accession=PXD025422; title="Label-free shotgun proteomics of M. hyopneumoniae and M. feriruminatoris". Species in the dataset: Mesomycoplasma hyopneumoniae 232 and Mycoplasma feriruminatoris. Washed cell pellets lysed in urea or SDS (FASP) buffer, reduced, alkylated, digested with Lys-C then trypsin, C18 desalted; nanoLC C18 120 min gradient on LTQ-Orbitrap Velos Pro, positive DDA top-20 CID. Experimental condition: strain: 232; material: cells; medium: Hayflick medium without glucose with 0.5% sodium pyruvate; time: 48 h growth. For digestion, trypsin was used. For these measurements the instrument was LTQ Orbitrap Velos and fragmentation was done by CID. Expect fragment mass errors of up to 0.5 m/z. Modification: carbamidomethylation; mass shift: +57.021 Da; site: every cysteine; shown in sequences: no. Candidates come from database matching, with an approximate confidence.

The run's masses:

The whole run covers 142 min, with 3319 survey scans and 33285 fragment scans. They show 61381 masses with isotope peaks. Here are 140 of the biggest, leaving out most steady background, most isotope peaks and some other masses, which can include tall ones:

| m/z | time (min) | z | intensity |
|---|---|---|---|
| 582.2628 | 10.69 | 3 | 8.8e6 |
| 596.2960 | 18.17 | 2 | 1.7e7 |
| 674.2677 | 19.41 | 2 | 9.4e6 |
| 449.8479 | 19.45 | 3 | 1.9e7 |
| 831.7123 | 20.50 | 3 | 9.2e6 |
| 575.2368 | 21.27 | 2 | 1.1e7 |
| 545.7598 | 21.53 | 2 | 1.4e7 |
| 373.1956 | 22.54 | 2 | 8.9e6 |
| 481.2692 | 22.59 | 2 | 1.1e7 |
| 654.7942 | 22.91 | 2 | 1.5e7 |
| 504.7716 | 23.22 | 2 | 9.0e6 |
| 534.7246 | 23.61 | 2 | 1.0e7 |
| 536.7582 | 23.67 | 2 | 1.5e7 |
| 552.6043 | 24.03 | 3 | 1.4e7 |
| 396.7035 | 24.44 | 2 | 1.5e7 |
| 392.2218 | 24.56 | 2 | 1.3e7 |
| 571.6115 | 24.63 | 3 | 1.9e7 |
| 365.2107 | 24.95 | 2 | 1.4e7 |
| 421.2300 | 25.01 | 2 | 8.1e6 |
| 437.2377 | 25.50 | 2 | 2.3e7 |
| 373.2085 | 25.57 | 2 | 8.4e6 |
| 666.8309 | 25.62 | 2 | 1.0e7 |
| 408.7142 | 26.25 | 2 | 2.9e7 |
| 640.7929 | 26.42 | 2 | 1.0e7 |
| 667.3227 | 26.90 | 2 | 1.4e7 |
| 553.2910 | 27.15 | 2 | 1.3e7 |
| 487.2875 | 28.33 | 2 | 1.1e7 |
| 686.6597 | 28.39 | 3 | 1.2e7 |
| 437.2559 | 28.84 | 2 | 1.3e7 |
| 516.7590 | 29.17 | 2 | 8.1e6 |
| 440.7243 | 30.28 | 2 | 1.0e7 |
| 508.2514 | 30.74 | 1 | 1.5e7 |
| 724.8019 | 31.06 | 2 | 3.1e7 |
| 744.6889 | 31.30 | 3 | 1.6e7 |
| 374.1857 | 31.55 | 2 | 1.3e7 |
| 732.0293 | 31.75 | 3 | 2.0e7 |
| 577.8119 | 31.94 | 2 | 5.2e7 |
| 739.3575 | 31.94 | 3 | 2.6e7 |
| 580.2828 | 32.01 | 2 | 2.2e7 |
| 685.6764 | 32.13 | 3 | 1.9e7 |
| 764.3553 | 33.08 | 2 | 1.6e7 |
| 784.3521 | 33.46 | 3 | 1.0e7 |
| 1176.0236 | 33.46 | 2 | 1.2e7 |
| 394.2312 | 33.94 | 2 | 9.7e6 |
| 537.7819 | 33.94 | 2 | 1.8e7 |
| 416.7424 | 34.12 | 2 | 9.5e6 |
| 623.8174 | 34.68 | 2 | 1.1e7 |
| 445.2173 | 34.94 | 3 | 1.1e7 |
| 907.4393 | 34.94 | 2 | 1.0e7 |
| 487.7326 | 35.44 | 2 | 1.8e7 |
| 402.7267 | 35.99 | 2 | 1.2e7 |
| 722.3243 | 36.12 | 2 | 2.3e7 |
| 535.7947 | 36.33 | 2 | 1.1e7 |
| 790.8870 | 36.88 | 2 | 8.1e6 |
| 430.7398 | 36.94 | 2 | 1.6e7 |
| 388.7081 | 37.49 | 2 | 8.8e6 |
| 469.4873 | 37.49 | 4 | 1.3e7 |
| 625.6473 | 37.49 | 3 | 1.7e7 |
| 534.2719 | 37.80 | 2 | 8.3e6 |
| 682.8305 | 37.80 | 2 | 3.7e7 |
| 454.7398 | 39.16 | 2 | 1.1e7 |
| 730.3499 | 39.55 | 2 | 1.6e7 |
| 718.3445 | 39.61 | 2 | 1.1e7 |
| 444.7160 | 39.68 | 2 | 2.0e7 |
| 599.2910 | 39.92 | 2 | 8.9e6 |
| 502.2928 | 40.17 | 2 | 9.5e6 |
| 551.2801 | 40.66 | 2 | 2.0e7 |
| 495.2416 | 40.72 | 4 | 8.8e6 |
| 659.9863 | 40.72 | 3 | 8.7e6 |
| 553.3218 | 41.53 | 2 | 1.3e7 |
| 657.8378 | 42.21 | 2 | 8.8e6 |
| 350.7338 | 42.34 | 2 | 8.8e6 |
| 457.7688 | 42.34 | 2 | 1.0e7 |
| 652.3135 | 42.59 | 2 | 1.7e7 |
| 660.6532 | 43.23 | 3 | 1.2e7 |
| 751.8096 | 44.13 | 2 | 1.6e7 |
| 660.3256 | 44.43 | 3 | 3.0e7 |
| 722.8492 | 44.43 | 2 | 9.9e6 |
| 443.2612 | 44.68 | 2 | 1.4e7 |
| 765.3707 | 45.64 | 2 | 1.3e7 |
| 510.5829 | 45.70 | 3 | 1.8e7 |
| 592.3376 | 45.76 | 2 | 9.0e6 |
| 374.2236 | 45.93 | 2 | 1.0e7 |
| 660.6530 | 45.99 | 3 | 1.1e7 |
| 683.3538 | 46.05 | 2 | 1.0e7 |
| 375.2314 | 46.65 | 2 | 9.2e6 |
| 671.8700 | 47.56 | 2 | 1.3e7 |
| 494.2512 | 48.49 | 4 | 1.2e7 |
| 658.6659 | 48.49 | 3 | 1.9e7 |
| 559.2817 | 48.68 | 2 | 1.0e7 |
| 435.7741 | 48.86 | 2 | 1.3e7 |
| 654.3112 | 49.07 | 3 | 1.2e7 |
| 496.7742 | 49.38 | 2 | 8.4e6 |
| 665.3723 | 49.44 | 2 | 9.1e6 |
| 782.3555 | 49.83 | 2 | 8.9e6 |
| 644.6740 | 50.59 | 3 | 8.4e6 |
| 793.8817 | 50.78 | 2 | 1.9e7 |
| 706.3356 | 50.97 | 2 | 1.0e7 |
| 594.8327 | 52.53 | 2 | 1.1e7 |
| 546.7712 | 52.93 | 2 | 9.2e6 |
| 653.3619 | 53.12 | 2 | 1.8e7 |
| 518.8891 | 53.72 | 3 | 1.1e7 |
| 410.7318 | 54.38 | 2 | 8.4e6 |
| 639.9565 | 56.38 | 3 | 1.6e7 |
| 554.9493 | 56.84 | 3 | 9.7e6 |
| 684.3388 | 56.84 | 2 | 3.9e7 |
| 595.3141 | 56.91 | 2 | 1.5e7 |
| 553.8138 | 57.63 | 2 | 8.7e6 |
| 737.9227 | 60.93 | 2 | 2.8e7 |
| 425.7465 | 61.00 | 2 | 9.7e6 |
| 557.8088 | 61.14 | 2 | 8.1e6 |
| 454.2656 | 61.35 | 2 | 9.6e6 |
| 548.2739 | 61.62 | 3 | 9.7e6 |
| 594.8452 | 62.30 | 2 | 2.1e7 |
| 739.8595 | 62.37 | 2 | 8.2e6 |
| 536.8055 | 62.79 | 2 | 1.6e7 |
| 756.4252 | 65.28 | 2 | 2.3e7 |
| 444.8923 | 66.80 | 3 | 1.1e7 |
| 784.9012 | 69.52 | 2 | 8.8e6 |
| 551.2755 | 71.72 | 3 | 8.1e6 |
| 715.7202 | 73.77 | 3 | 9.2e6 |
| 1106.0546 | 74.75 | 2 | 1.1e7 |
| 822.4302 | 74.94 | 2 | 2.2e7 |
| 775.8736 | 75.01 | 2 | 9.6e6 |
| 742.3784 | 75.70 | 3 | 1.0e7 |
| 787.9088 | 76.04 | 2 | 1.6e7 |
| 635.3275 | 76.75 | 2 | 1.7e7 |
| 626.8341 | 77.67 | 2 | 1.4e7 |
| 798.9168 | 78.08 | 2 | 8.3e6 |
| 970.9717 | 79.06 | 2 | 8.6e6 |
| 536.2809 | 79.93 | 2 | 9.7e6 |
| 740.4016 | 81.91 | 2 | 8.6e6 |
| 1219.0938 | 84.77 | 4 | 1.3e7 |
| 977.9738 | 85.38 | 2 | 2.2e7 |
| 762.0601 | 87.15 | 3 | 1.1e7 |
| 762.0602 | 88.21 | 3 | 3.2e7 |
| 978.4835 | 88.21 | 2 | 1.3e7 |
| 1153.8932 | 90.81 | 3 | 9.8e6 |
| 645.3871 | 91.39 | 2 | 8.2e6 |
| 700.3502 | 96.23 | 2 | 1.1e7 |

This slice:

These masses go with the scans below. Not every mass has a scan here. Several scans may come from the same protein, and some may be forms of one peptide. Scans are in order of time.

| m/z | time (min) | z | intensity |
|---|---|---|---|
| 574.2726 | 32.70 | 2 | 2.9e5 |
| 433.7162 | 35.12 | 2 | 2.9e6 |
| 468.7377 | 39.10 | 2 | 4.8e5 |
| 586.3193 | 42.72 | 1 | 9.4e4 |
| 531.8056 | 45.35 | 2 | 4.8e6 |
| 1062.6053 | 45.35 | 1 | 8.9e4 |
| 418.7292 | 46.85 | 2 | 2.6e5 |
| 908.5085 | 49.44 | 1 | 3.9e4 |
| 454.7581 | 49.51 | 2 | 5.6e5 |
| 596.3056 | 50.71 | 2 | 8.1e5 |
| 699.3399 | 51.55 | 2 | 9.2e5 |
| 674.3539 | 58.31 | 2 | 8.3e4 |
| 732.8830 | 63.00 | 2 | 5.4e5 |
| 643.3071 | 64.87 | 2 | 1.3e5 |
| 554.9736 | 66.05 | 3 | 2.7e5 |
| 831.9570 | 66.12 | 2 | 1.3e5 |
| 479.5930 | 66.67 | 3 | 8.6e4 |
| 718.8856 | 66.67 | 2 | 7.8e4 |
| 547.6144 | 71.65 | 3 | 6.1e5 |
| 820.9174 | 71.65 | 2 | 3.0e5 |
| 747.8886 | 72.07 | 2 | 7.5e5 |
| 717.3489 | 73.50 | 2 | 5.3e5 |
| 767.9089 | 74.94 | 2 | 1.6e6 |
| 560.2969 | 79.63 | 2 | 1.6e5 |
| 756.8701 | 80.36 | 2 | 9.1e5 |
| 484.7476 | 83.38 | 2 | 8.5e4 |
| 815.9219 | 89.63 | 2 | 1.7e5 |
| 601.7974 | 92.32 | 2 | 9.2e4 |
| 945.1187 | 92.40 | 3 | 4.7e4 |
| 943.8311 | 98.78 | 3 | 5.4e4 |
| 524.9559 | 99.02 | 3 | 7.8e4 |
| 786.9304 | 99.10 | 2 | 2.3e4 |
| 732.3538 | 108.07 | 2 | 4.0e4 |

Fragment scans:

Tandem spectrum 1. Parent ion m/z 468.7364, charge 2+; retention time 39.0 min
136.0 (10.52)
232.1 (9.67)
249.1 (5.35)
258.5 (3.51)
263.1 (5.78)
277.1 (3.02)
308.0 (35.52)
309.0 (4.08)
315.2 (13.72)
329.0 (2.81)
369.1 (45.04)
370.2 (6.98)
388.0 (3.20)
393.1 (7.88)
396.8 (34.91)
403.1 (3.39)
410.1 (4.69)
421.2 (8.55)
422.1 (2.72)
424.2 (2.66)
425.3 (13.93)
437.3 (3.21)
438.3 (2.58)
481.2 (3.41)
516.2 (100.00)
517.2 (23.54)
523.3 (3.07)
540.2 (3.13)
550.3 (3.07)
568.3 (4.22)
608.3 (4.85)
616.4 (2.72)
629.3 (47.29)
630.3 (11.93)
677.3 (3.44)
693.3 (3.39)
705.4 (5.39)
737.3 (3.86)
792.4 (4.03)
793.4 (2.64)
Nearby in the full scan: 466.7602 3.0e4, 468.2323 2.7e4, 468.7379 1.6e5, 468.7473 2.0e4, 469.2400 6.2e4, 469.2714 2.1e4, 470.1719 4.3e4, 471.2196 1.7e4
Possible identities:
#1 SGYLFHGR 0.99
Peaks accounted for:
232.1 y2
369.1 y3
516.2 y4
629.3 y5
315.2 y5^2+
792.4 y6
396.8 y6^2+
425.3 y7^2+
308.0 b3
421.2 b4
568.3 b5
705.4 b6
550.3 b5-18
540.2 a5
677.3 a6
136.0 immonium Y
370.2 y3 iso1
422.1 b4 iso1
517.2 y4 iso1
630.3 y5 iso1
793.4 y6 iso1

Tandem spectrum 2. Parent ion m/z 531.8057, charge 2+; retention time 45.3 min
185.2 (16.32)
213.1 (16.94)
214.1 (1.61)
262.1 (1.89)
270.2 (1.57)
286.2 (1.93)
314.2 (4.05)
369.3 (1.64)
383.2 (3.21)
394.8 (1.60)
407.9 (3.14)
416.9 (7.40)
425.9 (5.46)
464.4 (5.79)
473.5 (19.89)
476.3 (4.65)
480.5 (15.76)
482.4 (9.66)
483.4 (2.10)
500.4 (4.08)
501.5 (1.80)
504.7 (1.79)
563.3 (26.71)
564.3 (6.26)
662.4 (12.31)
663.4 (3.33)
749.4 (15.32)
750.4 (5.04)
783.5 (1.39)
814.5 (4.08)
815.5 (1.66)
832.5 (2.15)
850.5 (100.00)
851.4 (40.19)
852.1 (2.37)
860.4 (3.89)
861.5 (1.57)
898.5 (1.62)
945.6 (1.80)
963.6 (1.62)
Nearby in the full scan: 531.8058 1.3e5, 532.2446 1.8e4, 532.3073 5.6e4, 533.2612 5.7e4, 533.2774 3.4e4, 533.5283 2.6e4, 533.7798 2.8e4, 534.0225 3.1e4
Possible identities:
#1 VITSVSTLDK 0.99
Peaks accounted for:
262.1 y2
476.3 y4
563.3 y5
662.4 y6
749.4 y7
850.5 y8
425.9 y8^2+
213.1 b2
314.2 b3
500.4 b5
832.5 y8-18
416.9 y8-18^2+
945.6 y9-18
473.5 y9-18^2+
383.2 b4-18
783.5 b8-18
898.5 b9-18
185.2 a2
482.4 b5-18 or y9^2+
501.5 b5 iso1
564.3 y5 iso1
663.4 y6 iso1
750.4 y7 iso1
851.4 y8 iso1

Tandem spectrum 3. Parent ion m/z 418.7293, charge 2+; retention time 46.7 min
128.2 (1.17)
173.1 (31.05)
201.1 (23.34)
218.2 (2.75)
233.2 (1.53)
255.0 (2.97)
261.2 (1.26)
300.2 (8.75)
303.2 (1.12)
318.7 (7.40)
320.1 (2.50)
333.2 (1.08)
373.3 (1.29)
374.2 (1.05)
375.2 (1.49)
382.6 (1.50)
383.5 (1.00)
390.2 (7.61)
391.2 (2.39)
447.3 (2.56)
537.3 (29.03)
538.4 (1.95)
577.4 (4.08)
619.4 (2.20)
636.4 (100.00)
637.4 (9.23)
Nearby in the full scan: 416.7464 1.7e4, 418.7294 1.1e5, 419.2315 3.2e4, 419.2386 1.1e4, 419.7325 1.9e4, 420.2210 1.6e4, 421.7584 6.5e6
Possible identities:
#1 SIVFGDAK 0.98
Peaks accounted for:
218.2 y2
333.2 y3
390.2 y4
537.3 y5
636.4 y6
318.7 y6^2+
201.1 b2
300.2 b3
447.3 b4
173.1 a2
391.2 y4 iso1
538.4 y5 iso1
637.4 y6 iso1

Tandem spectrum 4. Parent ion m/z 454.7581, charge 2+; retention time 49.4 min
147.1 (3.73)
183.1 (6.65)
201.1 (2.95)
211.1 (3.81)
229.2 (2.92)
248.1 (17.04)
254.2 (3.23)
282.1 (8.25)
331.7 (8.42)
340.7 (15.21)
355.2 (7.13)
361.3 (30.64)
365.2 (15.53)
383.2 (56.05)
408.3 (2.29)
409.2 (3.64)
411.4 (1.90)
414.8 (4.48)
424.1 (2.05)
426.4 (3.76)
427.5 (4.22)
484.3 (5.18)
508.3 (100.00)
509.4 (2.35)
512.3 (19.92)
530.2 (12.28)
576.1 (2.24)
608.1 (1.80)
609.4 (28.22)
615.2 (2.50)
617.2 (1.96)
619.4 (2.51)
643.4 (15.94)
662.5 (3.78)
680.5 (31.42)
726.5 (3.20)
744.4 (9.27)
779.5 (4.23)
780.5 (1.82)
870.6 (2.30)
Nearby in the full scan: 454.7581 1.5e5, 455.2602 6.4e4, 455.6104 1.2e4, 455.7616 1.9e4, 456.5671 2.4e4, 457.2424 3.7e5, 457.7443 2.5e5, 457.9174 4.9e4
Possible identities:
#1 EVATFITK 0.99
Peaks accounted for:
147.1 y1
248.1 y2
361.3 y3
508.3 y4
609.4 y5
680.5 y6
340.7 y6^2+
779.5 y7
229.2 b2
662.5 y6-18
331.7 y6-18^2+
211.1 b2-18
282.1 b3-18
383.2 b4-18
530.2 b5-18
643.4 b6-18
744.4 b7-18
201.1 a2
509.4 y4 iso1
780.5 y7 iso1

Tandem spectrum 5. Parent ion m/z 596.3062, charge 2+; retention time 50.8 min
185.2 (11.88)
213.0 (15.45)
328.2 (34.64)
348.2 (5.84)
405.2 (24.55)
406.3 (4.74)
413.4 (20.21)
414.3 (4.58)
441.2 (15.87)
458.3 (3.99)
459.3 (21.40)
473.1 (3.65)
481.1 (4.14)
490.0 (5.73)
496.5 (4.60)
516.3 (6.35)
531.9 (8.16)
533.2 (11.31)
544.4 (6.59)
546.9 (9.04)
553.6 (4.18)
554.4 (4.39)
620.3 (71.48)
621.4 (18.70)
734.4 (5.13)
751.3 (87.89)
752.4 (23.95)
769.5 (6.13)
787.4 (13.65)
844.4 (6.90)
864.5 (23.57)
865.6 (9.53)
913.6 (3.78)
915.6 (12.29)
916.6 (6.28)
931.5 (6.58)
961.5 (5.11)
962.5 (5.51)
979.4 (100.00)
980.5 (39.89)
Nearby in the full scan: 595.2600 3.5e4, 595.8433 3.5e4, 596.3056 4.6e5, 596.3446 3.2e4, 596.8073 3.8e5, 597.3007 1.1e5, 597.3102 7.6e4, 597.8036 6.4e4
Possible identities:
#1 VIDIMSQGSNK 0.99
Peaks accounted for:
348.2 y3
405.2 y4
533.2 y5
620.3 y6
751.3 y7
864.5 y8
979.4 y9
546.9 y10^2+
213.0 b2
328.2 b3
441.2 b4
787.4 b7
844.4 b8
931.5 b9
516.3 y5-17
734.4 y7-17
961.5 y9-18
962.5 y9-17
554.4 b5-18
769.5 b7-18
913.6 b9-18
185.2 a2
413.4 a4
544.4 a5
406.3 y4 iso1
621.4 y6 iso1
752.4 y7 iso1
865.6 y8 iso1
980.5 y9 iso1

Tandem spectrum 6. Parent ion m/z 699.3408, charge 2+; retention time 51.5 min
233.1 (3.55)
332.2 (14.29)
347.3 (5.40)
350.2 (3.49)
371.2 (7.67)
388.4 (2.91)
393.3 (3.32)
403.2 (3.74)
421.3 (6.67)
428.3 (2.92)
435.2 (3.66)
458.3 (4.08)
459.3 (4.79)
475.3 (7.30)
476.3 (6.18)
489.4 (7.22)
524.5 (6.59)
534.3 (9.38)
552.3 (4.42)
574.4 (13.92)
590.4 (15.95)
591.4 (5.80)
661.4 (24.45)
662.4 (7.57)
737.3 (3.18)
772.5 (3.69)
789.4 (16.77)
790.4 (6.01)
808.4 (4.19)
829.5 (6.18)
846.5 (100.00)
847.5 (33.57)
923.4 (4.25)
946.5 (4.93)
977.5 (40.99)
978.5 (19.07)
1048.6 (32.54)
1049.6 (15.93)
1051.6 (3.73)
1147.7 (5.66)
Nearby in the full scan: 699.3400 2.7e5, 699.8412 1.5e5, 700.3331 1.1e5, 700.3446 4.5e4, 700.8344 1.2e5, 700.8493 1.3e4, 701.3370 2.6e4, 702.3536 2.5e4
Possible identities:
#1 YSVAMGQADQSLK 0.99
Peaks accounted for:
347.3 y3
475.3 y4
590.4 y5
661.4 y6
789.4 y7
846.5 y8
977.5 y9
489.4 y9^2+
1048.6 y10
1147.7 y11
574.4 y11^2+
350.2 b3
421.3 b4
552.3 b5
737.3 b7
808.4 b8
923.4 b9
1051.6 b10
458.3 y4-17
772.5 y7-17
829.5 y8-17
233.1 b2-18
332.2 b3-18
403.2 b4-18
534.3 b5-18
393.3 a4
662.4 y6 iso1
847.5 y8 iso1
978.5 y9 iso1
1049.6 y10 iso1

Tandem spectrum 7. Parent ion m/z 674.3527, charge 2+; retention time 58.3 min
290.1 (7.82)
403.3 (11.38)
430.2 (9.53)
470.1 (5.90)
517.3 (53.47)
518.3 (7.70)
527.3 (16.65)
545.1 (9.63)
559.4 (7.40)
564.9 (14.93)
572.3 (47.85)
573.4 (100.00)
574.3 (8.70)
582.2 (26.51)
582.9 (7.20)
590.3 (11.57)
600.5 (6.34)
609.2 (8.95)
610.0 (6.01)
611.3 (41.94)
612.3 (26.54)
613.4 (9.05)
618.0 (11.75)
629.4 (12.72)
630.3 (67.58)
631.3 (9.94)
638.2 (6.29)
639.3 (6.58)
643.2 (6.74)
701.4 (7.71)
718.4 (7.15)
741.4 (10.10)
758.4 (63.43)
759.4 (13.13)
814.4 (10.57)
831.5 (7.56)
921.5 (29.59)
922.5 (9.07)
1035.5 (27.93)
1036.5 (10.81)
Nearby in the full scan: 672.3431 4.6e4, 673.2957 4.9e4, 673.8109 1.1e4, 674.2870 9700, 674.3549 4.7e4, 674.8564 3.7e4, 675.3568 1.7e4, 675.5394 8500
Possible identities:
#1 LAQNYQLNLDR 0.99
Peaks accounted for:
290.1 y2
403.3 y3
517.3 y4
630.3 y5
758.4 y6
921.5 y7
1035.5 y8
582.2 y9^2+
618.0 y10^2+
590.3 b5
718.4 b6
831.5 b7
741.4 y6-17
572.3 b5-18
701.4 b6-17
814.4 b7-17
573.4 y9-18^2+ or b5-17
631.3 y5 iso1
759.4 y6 iso1
922.5 y7 iso1
1036.5 y8 iso1

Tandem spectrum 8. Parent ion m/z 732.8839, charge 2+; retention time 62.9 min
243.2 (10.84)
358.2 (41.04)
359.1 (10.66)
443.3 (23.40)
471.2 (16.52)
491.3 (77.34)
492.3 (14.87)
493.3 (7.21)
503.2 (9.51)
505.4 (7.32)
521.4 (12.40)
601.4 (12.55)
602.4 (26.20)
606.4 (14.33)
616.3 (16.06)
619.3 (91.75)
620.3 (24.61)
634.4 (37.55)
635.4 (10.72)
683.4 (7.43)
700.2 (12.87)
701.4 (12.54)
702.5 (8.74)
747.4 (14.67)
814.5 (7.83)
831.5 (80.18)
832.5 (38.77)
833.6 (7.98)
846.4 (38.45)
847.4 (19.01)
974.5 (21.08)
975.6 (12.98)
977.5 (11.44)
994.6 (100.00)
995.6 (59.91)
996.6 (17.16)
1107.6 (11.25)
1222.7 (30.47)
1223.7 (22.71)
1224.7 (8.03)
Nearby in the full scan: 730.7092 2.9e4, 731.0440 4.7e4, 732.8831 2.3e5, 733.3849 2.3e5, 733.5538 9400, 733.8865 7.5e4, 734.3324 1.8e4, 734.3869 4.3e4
Possible identities:
#1 IEDIYLVQSQEK 0.99
Peaks accounted for:
491.3 y4
619.3 y5
831.5 y7
994.6 y8
1107.6 y9
1222.7 y10
243.2 b2
358.2 b3
471.2 b4
634.4 b5
747.4 b6
846.4 b7
974.5 b8
601.4 y5-18
602.4 y5-17
814.5 y7-17
977.5 y8-17
616.3 b5-18
443.3 a4
606.4 a5
359.1 b3 iso1
492.3 y4 iso1
620.3 y5 iso1
635.4 b5 iso1
832.5 y7 iso1
847.4 b7 iso1
975.6 b8 iso1
995.6 y8 iso1
1223.7 y10 iso1

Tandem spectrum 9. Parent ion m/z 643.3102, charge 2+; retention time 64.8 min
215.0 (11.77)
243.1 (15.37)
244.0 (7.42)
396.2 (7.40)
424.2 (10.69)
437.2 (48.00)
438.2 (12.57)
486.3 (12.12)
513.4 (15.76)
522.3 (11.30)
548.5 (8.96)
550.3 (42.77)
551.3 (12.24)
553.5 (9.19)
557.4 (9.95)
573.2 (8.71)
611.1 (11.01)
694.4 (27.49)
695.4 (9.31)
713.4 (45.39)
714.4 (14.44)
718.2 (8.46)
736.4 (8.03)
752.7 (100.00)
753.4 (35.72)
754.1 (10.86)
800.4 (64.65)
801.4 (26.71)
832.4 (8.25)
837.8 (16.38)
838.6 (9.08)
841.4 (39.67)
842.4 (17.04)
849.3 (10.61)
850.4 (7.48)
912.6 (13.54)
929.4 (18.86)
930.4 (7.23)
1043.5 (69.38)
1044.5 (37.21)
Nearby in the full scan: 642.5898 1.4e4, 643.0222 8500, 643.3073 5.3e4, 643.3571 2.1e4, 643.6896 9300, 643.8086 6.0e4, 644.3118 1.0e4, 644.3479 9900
Possible identities:
#1 LENESYIFDR 0.99
Peaks accounted for:
437.2 y3
550.3 y4
713.4 y5
800.4 y6
929.4 y7
1043.5 y8
522.3 y8^2+
243.1 b2
486.3 b4
573.2 b5
736.4 b6
849.3 b7
718.2 b6-18
832.4 b7-17
215.0 a2
438.2 y3 iso1
551.3 y4 iso1
714.4 y5 iso1
801.4 y6 iso1
850.4 b7 iso1
930.4 y7 iso1
1044.5 y8 iso1

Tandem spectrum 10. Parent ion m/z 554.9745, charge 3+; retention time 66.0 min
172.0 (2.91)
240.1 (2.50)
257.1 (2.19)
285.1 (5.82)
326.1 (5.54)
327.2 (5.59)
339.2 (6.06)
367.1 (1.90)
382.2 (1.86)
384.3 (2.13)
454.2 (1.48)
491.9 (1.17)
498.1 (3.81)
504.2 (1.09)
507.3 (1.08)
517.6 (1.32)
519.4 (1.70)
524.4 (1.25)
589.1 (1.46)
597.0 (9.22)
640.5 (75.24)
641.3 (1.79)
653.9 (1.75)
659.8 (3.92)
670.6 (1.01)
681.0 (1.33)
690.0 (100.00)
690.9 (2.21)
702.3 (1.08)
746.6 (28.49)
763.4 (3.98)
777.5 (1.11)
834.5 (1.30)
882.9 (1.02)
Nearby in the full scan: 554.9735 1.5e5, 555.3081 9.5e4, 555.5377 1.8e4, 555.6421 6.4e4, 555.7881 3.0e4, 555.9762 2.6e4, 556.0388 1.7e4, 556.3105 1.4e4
Possible identities:
#1 GNIVSASSLAPDLYKK 0.90
Peaks accounted for:
763.4 y6
597.0 y11^2+
640.5 y12^2+
690.0 y13^2+
746.6 y14^2+
498.1 y14^3+
172.0 b2
285.1 b3
384.3 b4

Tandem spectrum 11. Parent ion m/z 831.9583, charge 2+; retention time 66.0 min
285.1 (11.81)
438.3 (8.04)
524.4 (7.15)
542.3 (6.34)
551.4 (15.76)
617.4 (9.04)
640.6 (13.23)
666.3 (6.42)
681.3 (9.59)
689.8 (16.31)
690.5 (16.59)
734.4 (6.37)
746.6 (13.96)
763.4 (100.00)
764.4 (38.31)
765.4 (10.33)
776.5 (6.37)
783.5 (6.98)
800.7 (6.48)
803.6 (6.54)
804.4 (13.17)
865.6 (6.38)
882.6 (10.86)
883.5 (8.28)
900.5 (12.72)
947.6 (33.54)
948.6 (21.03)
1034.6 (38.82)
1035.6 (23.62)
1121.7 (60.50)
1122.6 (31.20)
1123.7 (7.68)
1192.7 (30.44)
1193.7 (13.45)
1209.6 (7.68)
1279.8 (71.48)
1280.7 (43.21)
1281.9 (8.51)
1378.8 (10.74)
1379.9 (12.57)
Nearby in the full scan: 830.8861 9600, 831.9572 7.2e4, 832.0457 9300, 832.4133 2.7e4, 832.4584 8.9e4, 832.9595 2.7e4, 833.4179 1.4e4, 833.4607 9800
The same neutral mass as scan 10, at another charge and at about the same time. Shared peaks include that scan's b3, y6, y12^2+, y13^2+ and y14^2+.
Possible identities:
#1 GNIVSASSLAPDLYKK 0.99
Peaks accounted for:
438.3 y3
551.4 y4
666.3 y5
763.4 y6
947.6 y8
1034.6 y9
1121.7 y10
1192.7 y11
1279.8 y12
640.6 y12^2+
1378.8 y13
689.8 y13^2+
746.6 y14^2+
803.6 y15^2+
285.1 b3
542.3 b6
900.5 b10
524.4 b6-18
882.6 b10-18
764.4 y6 iso1
948.6 y8 iso1
1035.6 y9 iso1
1122.6 y10 iso1
1193.7 y11 iso1
1280.7 y12 iso1

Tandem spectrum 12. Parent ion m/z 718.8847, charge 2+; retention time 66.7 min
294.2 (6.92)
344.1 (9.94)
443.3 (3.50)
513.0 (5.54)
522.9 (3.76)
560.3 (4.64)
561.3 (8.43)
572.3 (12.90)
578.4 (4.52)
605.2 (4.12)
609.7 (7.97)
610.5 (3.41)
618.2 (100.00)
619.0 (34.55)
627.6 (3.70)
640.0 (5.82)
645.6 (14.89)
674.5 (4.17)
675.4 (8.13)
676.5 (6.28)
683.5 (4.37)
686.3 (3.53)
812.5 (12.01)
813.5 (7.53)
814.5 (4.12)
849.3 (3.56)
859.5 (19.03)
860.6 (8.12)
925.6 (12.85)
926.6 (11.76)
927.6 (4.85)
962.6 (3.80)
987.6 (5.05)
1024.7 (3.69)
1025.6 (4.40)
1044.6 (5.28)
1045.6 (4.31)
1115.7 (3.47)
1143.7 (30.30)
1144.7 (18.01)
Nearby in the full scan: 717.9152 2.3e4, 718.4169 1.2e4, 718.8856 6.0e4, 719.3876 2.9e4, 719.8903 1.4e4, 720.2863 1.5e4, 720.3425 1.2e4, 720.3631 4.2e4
Possible identities:
#1 AFANALRDQGVKF 0.99
Peaks accounted for:
294.2 y2
578.4 y5
962.6 y8
683.5 y12^2+
859.5 b8
987.6 b9
1044.6 b10
1143.7 b11
572.3 b11^2+
561.3 y5-17
675.4 y6-18
1115.7 a11
860.6 b8 iso1
1045.6 b10 iso1
1144.7 b11 iso1

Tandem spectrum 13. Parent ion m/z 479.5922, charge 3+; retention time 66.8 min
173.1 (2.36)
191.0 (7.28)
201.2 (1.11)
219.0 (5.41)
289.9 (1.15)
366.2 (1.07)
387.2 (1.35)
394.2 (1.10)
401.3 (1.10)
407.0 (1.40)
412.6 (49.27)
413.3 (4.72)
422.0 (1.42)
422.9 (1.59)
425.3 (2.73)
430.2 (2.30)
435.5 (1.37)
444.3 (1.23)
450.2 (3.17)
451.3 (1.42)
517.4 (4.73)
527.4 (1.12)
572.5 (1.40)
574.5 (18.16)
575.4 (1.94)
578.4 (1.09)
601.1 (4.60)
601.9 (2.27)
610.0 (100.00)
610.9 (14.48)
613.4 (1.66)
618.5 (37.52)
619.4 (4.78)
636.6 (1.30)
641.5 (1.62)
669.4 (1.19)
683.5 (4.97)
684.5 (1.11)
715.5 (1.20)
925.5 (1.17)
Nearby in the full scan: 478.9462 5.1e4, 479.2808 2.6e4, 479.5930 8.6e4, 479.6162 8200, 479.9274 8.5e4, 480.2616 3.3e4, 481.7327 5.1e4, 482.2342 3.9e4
Possible identities:
#1 AFANALRDQGVKF 0.99
Peaks accounted for:
450.2 y4
425.3 y7^2+
517.4 y9^2+
574.5 y10^2+
610.0 y11^2+
683.5 y12^2+
219.0 b2
430.2 b8^2+
191.0 a2

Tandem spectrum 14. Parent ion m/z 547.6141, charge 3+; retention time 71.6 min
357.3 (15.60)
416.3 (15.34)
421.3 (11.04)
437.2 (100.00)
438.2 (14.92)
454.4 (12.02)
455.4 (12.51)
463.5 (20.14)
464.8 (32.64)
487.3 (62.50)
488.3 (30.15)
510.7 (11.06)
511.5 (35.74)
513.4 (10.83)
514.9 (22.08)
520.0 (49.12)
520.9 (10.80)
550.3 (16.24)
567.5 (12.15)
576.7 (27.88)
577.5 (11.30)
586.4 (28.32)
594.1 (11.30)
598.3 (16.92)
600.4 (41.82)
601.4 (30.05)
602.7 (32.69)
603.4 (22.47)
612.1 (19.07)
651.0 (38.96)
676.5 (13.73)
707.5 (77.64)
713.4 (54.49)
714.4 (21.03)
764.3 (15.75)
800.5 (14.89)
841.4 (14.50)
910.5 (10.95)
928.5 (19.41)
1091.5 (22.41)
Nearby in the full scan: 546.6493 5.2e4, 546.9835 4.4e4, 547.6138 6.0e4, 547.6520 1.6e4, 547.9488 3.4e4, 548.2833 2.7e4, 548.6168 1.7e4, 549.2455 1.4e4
Relative to scan 9, the neutral mass is about 355.21 Da heavier. The peaks in common include that scan's y3, y4, y5 and y6. Moved by the same mass: scan 9's b2 to 598.3 (b5 here), b4 to 841.4 (b7 here), b5 to 928.5 (b8 here), b6 to 1091.5 (b9 here).
Possible identities:
#1 KLNLENESYIFDR 0.99
Peaks accounted for:
437.2 y3
550.3 y4
713.4 y5
800.5 y6
598.3 b5
841.4 b7
421.3 b7^2+
928.5 b8
464.8 b8^2+
1091.5 b9
602.7 b10^2+
676.5 b11^2+
513.4 y8-18^2+
910.5 b8-18
438.2 y3 iso1
714.4 y5 iso1

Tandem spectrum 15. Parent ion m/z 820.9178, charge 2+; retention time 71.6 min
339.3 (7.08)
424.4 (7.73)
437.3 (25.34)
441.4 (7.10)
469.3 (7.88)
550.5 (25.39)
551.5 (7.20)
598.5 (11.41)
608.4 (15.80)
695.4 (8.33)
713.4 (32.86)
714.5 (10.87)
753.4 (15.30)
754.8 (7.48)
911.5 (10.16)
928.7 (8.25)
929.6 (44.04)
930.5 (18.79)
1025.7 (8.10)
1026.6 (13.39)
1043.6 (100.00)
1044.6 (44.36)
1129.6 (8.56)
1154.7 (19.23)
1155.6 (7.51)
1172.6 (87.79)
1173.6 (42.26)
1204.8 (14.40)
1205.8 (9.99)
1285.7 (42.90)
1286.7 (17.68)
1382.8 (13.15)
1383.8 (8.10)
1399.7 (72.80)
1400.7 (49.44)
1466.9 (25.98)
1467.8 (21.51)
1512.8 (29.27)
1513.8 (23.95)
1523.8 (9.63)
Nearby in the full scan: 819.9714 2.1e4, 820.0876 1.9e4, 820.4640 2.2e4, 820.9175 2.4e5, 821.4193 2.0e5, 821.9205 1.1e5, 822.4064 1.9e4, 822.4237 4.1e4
Same neutral mass as scan 14, in a different charge state and at about the same time. Shared peaks include scan 14's b5, b8, y3, y4 and y5.
Possible identities:
#1 KLNLENESYIFDR 0.99
Peaks accounted for:
437.3 y3
550.5 y4
713.4 y5
929.6 y7
1043.6 y8
1172.6 y9
1285.7 y10
1399.7 y11
1512.8 y12
469.3 b4
598.5 b5
928.7 b8
1204.8 b10
1466.9 b12
1026.6 y8-17
1382.8 y11-17
339.3 b3-17
441.4 a4
695.4 b6-17 or y5-18
911.5 b8-17 or y7-18
551.5 y4 iso1
714.5 y5 iso1
930.5 y7 iso1
1044.6 y8 iso1
1173.6 y9 iso1
1205.8 b10 iso1
1286.7 y10 iso1
1383.8 y11-17 iso1
1400.7 y11 iso1
1467.8 b12 iso1
1513.8 y12 iso1

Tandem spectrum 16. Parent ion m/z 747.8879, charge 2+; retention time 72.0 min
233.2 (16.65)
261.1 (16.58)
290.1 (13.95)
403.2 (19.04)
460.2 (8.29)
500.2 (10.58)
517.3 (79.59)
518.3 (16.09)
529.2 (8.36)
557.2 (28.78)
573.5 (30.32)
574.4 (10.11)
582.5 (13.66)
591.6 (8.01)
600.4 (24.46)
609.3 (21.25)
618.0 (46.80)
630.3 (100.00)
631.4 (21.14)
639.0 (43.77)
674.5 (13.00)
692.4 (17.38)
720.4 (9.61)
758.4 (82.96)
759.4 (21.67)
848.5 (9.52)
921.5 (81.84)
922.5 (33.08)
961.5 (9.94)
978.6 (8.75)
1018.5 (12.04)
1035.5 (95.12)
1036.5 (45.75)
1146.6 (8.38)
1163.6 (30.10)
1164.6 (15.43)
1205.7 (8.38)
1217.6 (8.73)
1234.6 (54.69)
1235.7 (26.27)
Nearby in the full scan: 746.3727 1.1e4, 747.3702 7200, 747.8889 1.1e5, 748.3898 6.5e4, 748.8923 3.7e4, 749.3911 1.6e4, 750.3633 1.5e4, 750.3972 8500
Against scan 7, this peptide measures about 147.07 Da heavier. Shared peaks include scan 7's y3, y4, y5, y6, y7, y8, y9^2+ and y10^2+. Moved by the same mass: scan 7's b7 to 978.6 (b8 here).
Possible identities:
#1 FLAQNYQLNLDR 0.99
Peaks accounted for:
290.1 y2
403.2 y3
517.3 y4
630.3 y5
758.4 y6
921.5 y7
1035.5 y8
1163.6 y9
582.5 y9^2+
1234.6 y10
618.0 y10^2+
674.5 y11^2+
261.1 b2
460.2 b4
978.6 b8
1205.7 b10
500.2 y4-17
1018.5 y8-17
1146.6 y9-17
573.5 y9-18^2+
1217.6 y10-17
557.2 b5-17
720.4 b6-17
848.5 b7-17
961.5 b8-17
233.2 a2
518.3 y4 iso1
631.4 y5 iso1
759.4 y6 iso1
922.5 y7 iso1
1036.5 y8 iso1
1164.6 y9 iso1
1235.7 y10 iso1

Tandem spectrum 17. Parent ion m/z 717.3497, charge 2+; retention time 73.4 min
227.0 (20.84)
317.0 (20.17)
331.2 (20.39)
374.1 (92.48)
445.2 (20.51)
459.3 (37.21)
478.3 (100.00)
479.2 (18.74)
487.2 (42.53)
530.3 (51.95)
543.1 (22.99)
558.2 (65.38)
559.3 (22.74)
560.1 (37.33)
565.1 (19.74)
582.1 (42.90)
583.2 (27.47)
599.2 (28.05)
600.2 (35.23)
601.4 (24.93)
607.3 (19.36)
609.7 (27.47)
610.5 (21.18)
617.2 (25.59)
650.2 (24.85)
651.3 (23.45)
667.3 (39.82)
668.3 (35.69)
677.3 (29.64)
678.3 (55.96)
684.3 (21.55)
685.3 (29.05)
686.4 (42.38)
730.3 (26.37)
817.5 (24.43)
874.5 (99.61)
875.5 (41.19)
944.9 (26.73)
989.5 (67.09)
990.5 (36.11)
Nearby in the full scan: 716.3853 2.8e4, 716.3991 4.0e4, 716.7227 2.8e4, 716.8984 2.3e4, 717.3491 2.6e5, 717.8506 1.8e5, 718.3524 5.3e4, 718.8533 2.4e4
Possible identities:
#1 SNDQDGIPEFLAK 0.99
Peaks accounted for:
331.2 y3
478.3 y4
607.3 y5
817.5 y7
874.5 y8
989.5 y9
317.0 b3
445.2 b4
560.1 b5
617.2 b6
730.3 b7
543.1 b5-17
599.2 b6-18
600.2 b6-17
479.2 y4 iso1
875.5 y8 iso1
990.5 y9 iso1

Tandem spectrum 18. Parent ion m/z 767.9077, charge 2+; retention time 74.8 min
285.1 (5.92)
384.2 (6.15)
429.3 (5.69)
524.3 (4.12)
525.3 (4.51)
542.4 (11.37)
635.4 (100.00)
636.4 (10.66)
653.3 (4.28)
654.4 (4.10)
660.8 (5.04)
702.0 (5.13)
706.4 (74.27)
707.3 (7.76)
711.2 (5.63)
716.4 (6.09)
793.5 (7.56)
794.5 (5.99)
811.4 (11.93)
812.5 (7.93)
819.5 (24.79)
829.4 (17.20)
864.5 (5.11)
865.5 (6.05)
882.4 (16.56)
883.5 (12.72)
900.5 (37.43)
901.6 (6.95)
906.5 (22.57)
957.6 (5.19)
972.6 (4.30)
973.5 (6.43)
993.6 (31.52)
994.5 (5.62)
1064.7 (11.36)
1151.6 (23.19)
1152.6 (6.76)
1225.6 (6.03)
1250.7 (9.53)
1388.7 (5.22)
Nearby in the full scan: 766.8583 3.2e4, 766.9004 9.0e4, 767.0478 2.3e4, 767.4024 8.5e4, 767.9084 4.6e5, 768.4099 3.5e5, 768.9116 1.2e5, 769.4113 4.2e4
Relative to scan 10, this peptide measures about 128.10 Da lighter. Shared peaks include scan 10's b3 and b4. Moved by the same mass: scan 10's y6 to 635.4 (y5 here).
Possible identities:
#1 GNIVSASSLAPDLYK 0.99
Peaks accounted for:
635.4 y5
706.4 y6
819.5 y7
906.5 y8
993.6 y9
1064.7 y10
1151.6 y11
1250.7 y12
285.1 b3
384.2 b4
542.4 b6
716.4 b8
829.4 b9
900.5 b10
1225.6 b13
1388.7 b14
524.3 b6-18
525.3 b6-17
811.4 b9-18
882.4 b10-18
636.4 y5 iso1
707.3 y6 iso1
901.6 b10 iso1
994.5 y9 iso1
1152.6 y11 iso1

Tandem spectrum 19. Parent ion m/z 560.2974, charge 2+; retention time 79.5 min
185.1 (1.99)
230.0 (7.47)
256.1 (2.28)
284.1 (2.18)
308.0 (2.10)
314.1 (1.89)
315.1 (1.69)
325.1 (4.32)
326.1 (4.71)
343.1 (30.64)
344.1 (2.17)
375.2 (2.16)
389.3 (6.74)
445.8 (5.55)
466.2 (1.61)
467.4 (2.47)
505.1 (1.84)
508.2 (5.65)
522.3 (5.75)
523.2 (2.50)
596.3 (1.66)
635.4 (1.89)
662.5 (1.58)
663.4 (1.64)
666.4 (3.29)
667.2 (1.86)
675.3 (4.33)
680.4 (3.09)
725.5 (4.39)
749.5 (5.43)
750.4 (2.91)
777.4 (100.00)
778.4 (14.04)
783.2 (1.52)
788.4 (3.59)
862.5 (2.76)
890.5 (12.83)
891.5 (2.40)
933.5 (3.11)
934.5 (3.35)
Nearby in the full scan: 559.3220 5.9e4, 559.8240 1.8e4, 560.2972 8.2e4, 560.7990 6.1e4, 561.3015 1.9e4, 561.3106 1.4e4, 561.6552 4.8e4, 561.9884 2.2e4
Possible identities:
#1 NDLPMFAIAK 0.90
Peaks accounted for:
680.4 y6
777.4 y7
389.3 y7^2+
890.5 y8
445.8 y8^2+
230.0 b2
343.1 b3
325.1 b3-18
326.1 b3-17
778.4 y7 iso1
891.5 y8 iso1

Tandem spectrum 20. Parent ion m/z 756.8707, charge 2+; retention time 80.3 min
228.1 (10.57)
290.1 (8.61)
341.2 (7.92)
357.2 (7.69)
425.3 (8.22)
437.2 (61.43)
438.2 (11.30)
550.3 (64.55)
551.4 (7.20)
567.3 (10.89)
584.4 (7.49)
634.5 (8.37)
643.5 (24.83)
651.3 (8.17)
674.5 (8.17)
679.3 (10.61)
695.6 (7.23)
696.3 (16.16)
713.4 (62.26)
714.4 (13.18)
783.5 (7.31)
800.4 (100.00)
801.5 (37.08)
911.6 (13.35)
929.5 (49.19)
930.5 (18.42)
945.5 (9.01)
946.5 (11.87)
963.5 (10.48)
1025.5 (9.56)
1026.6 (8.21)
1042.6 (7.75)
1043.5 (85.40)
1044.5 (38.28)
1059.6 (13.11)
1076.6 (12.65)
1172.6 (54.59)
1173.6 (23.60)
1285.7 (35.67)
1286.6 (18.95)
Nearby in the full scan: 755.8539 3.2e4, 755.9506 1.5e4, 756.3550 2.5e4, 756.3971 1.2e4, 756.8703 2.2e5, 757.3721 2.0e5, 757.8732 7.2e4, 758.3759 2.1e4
Relative to scan 14, the neutral mass is about 128.09 Da lighter. Shared peaks include that scan's y3, y4 and y6. Moved by the same mass: that scan's b9 to 963.5 (b8 here).
Possible identities:
#1 LNLENESYIFDR 0.99
Peaks accounted for:
290.1 y2
437.2 y3
550.3 y4
800.4 y6
929.5 y7
1043.5 y8
1172.6 y9
1285.7 y10
643.5 y10^2+
228.1 b2
341.2 b3
584.4 b5
963.5 b8
1076.6 b9
1025.5 y8-18
634.5 y10-18^2+
567.3 b5-17
945.5 b8-18
946.5 b8-17
1059.6 b9-17
696.3 b6-17 or y5-17
713.4 y5 or b6
438.2 y3 iso1
551.4 y4 iso1
801.5 y6 iso1
930.5 y7 iso1
1044.5 y8 iso1
1173.6 y9 iso1
1286.6 y10 iso1

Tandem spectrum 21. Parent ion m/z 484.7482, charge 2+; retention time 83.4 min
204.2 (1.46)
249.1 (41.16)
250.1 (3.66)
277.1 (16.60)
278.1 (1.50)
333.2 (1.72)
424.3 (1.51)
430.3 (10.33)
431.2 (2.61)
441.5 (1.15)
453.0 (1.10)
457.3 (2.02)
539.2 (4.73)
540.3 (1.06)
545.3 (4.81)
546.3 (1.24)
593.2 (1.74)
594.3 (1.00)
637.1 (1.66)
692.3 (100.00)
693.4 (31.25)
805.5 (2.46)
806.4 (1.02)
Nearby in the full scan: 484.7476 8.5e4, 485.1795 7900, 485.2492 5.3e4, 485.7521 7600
Possible identities:
#1 YIFDPWK 0.99
Peaks accounted for:
333.2 y2
430.3 y3
545.3 y4
692.3 y5
805.5 y6
277.1 b2
424.3 b3
539.2 b4
249.1 a2
431.2 y3 iso1
540.3 b4 iso1
546.3 y4 iso1
693.4 y5 iso1
806.4 y6 iso1

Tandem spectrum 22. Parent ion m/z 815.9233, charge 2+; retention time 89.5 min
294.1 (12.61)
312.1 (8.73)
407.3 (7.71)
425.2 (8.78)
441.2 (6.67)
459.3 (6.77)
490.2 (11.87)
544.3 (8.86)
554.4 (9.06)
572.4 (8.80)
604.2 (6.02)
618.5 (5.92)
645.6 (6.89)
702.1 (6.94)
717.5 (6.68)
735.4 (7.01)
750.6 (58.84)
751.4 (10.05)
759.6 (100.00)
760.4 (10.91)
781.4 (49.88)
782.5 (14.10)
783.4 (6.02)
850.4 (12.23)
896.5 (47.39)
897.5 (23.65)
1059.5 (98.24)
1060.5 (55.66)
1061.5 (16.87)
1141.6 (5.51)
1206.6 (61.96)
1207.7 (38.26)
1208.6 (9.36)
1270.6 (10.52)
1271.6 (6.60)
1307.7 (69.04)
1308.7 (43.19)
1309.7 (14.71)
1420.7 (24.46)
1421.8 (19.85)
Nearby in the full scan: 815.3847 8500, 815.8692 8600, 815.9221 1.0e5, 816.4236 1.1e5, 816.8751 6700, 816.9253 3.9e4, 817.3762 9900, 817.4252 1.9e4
Possible identities:
#1 LPLTFYDYQELTK 0.99
Peaks accounted for:
490.2 y4
618.5 y5
781.4 y6
896.5 y7
1059.5 y8
1206.6 y9
604.2 y9^2+
1307.7 y10
1420.7 y11
759.6 y12^2+
425.2 b4
572.4 b5
735.4 b6
850.4 b7
1141.6 b9
1270.6 b10
645.6 y10-18^2+
702.1 y11-18^2+
750.6 y12-18^2+
407.3 b4-18
554.4 b5-18
717.5 b6-18
544.3 a5
782.5 y6 iso1
897.5 y7 iso1
1060.5 y8 iso1
1207.7 y9 iso1
1271.6 b10 iso1
1308.7 y10 iso1
1421.8 y11 iso1

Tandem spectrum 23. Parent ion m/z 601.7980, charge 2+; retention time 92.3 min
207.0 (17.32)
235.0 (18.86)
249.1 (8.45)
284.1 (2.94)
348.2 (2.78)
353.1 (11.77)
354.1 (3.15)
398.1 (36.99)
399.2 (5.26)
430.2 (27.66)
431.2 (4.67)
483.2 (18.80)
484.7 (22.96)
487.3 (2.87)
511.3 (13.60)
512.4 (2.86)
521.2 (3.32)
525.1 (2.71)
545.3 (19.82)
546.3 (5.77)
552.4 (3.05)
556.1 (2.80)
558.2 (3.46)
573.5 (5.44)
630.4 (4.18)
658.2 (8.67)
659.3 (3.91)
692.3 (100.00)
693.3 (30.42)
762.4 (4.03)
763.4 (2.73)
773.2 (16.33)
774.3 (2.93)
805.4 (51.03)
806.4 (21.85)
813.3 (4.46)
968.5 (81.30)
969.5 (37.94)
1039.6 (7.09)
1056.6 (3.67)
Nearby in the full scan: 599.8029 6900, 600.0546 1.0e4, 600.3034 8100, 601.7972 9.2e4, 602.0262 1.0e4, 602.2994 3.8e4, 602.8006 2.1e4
Relative to scan 21, the neutral mass is about 234.10 Da heavier. Recurring here: that scan's y3, y4, y5 and y6. Shifted by that mass: that scan's b2 to 511.3 (b4 here), b3 to 658.2 (b5 here), b4 to 773.2 (b6 here).
Possible identities:
#1 YAYIFDPWK 0.99
Peaks accounted for:
430.2 y3
545.3 y4
692.3 y5
805.4 y6
968.5 y7
484.7 y7^2+
1039.6 y8
235.0 b2
398.1 b3
511.3 b4
658.2 b5
773.2 b6
1056.6 b8
207.0 a2
483.2 a4
630.4 a5
399.2 b3 iso1
431.2 y3 iso1
512.4 b4 iso1
546.3 y4 iso1
659.3 b5 iso1
693.3 y5 iso1
774.3 b6 iso1
806.4 y6 iso1
969.5 y7 iso1

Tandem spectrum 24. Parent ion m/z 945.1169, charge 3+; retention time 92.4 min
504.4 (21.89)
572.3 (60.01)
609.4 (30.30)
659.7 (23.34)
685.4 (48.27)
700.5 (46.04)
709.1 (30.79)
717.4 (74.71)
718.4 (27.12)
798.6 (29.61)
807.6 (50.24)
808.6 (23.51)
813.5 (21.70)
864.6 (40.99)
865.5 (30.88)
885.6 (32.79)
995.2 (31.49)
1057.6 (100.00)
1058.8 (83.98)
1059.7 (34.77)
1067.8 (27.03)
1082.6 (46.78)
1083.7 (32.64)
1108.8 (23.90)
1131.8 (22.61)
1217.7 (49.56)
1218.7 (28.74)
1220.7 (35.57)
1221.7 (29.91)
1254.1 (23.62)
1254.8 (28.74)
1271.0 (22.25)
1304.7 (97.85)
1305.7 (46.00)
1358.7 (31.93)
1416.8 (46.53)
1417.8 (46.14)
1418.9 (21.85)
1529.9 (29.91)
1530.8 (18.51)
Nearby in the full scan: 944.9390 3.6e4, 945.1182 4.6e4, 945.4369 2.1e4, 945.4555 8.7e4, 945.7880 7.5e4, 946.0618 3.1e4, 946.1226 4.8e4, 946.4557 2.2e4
Possible identities:
#1 YYYQVKPDYPVISCN[+0.9840]GSLIYDFK 0.95
Peaks accounted for:
572.3 y4
685.4 y5
798.6 y6
885.6 y7
1217.7 y10
609.4 y10^2+
1304.7 y11
807.6 y14^2+
995.2 y17^2+
1108.8 y19^2+
1254.1 y21^2+
717.4 b5
1220.7 b9
659.7 b10^2+
1416.8 b11
709.1 b11^2+
1529.9 b12
1131.8 b19^2+
1271.0 b21^2+
1057.6 y9 or b8
718.4 b5 iso1
1218.7 y10 iso1
1221.7 b9 iso1
1305.7 y11 iso1
1530.8 b12 iso1

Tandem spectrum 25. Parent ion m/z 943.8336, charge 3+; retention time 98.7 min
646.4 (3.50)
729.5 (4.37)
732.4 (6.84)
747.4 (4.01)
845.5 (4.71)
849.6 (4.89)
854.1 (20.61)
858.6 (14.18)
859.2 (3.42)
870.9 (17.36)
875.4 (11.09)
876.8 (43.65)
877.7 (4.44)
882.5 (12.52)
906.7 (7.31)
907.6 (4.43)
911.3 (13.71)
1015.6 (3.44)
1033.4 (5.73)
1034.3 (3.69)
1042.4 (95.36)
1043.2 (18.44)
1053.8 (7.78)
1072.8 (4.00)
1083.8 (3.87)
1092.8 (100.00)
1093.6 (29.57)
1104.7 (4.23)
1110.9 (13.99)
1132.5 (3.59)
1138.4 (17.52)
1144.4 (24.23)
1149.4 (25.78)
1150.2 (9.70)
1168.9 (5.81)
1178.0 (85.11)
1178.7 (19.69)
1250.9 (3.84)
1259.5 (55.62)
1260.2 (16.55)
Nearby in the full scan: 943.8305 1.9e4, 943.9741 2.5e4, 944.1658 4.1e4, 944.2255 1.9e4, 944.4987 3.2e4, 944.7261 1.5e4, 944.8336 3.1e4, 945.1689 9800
Possible identities:
#1 IAQYGITPFVGVISSSNLHILNDNEK 0.90
Peaks accounted for:
732.4 y6
845.5 y7
870.9 y16^2+
1042.4 y19^2+
1092.8 y20^2+
1149.4 y21^2+
1178.0 y22^2+
1259.5 y23^2+
882.5 y24^3+
646.4 b6
747.4 b7
729.5 b7-18

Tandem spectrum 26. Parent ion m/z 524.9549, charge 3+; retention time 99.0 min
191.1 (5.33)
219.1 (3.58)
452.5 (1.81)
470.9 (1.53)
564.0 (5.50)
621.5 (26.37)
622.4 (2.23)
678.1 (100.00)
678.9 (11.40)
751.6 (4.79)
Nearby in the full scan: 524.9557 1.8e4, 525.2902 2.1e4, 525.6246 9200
Possible identities:
#1 AFIDWLQGLERPK 0.90
Peaks accounted for:
564.0 y9^2+
621.5 y10^2+
678.1 y11^2+
751.6 y12^2+
219.1 b2
191.1 a2

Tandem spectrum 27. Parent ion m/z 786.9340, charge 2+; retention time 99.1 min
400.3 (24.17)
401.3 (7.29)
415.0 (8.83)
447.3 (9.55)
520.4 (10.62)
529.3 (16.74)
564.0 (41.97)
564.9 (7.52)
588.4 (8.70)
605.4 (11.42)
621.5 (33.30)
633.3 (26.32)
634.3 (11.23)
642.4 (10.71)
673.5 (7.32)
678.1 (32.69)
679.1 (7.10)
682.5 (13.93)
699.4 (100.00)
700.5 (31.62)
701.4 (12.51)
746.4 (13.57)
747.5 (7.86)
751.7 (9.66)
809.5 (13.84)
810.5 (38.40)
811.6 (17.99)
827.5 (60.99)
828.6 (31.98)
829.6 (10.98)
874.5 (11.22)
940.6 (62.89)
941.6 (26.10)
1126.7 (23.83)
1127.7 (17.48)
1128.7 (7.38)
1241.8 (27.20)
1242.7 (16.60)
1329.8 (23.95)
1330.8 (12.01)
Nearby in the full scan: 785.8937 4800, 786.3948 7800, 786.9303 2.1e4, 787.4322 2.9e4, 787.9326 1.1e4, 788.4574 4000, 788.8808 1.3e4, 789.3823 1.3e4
Same neutral mass as scan 26, at another charge and at about the same time. The peaks in common include scan 26's y9^2+, y10^2+, y11^2+ and y12^2+.
Possible identities:
#1 AFIDWLQGLERPK 0.99
Peaks accounted for:
400.3 y3
529.3 y4
642.4 y5
699.4 y6
827.5 y7
940.6 y8
1126.7 y9
564.0 y9^2+
1241.8 y10
621.5 y10^2+
678.1 y11^2+
751.7 y12^2+
447.3 b4
633.3 b5
746.4 b6
874.5 b7
1329.8 b11
682.5 y6-17
809.5 y7-18
810.5 y7-17
605.4 a5
401.3 y3 iso1
634.3 b5 iso1
700.5 y6 iso1
747.5 b6 iso1
811.6 y7-17 iso1
828.6 y7 iso1
941.6 y8 iso1
1127.7 y9 iso1
1242.7 y10 iso1
1330.8 b11 iso1

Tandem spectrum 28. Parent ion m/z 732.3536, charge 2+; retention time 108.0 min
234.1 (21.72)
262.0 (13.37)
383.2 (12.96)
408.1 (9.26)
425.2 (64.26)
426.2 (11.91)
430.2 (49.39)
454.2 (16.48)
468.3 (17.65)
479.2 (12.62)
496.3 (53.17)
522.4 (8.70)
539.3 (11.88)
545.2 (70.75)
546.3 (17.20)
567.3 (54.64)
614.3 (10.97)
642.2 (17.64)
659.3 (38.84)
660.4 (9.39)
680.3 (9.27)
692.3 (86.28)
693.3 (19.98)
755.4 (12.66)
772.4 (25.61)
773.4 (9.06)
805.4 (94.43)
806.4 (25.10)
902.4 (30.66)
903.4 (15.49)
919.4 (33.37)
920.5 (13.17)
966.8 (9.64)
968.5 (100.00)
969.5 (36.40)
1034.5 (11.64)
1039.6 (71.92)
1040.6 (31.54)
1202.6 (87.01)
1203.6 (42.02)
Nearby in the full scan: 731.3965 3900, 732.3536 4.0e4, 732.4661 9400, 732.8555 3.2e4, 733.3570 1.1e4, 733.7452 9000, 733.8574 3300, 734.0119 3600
Against scan 23, the neutral mass is about 261.11 Da heavier. The peaks in common include that scan's y3, y4, y5, y6, y7 and y8. Moved by the same mass: that scan's b2 to 496.3 (b4 here), b3 to 659.3 (b5 here), b4 to 772.4 (b6 here), b5 to 919.4 (b7 here), b6 to 1034.5 (b8 here).
Possible identities:
#1 NFYAYIFDPWK 0.99
Peaks accounted for:
430.2 y3
545.2 y4
692.3 y5
805.4 y6
968.5 y7
1039.6 y8
1202.6 y9
262.0 b2
425.2 b3
496.3 b4
659.3 b5
772.4 b6
919.4 b7
1034.5 b8
408.1 b3-17
479.2 b4-17
642.2 b5-17
755.4 b6-17
902.4 b7-17
234.1 a2
468.3 a4
426.2 b3 iso1
546.3 y4 iso1
660.4 b5 iso1
693.3 y5 iso1
773.4 b6 iso1
806.4 y6 iso1
903.4 b7-17 iso1
920.5 b7 iso1
969.5 y7 iso1
1040.6 y8 iso1
1203.6 y9 iso1

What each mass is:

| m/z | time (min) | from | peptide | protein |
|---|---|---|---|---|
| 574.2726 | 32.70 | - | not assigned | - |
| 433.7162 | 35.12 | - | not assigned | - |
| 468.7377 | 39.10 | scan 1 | SGYLFHGR | rplR |
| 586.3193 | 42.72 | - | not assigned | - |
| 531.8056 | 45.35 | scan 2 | VITSVSTLDK | rplR |
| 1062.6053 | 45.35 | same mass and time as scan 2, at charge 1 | VITSVSTLDK | rplR |
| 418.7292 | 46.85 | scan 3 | SIVFGDAK | mhp438 |
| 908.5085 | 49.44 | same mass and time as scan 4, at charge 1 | EVATFITK | mhp438 |
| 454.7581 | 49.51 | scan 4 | EVATFITK | mhp438 |
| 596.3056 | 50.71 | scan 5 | VIDIMSQGSNK | mhp438 |
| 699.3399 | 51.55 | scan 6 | YSVAMGQADQSLK | mhp438 |
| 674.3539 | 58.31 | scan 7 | LAQNYQLNLDR | mhp438 |
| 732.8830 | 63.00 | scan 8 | IEDIYLVQSQEK | mhp438 |
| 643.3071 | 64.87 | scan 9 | LENESYIFDR | rplR |
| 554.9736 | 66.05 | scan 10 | GNIVSASSLAPDLYKK | rplR |
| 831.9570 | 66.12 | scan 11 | GNIVSASSLAPDLYKK | rplR |
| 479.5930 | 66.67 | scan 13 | AFANALRDQGVKF | rplR |
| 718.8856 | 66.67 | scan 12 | AFANALRDQGVKF | rplR |
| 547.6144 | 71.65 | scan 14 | KLNLENESYIFDR | rplR |
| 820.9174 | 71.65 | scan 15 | KLNLENESYIFDR | rplR |
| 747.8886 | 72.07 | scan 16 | FLAQNYQLNLDR | mhp438 |
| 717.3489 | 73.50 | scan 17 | SNDQDGIPEFLAK | mhp438 |
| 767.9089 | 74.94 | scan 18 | GNIVSASSLAPDLYK | rplR |
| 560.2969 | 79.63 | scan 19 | NDLPMFAIAK | mhp438 |
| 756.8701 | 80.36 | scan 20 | LNLENESYIFDR | rplR |
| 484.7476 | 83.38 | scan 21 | YIFDPWK | rplR |
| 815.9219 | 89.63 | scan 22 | LPLTFYDYQELTK | mhp438 |
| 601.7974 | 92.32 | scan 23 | YAYIFDPWK | rplR |
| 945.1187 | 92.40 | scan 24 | YYYQVKPDYPVISCN[+0.9840]GSLIYDFK | mhp438 |
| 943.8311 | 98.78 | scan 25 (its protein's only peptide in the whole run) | IAQYGITPFVGVISSSNLHILNDNEK | ATP synthase F1 complex delta/epsilon subunit N-terminal domain-containing protein (A0ABD4SVE6) (rests on one peptide) |
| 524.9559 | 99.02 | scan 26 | AFIDWLQGLERPK | mhp438 |
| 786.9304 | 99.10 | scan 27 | AFIDWLQGLERPK | mhp438 |
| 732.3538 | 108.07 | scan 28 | NFYAYIFDPWK | rplR |

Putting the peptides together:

- Scans 1, 2, 9, 10, 11, 12, 13, 14, 15, 18, 20, 21, 23 and 28: 11 peptides of Large ribosomal subunit protein uL18 (rplR, Q601J8, Mesomycoplasma hyopneumoniae). These scans cover residues 40-50, 53-62, 68-83, 86-106 and 109-121 of its 121 residues.
- Scans 3, 4, 5, 6, 7, 8, 16, 17, 19, 22, 24, 26 and 27: 12 peptides of Uncharacterized protein (mhp438, Q600L7, Mesomycoplasma hyopneumoniae). These scans cover residues 53-65, 81-103, 169-181, 214-236 and 242-305 of its 308 residues.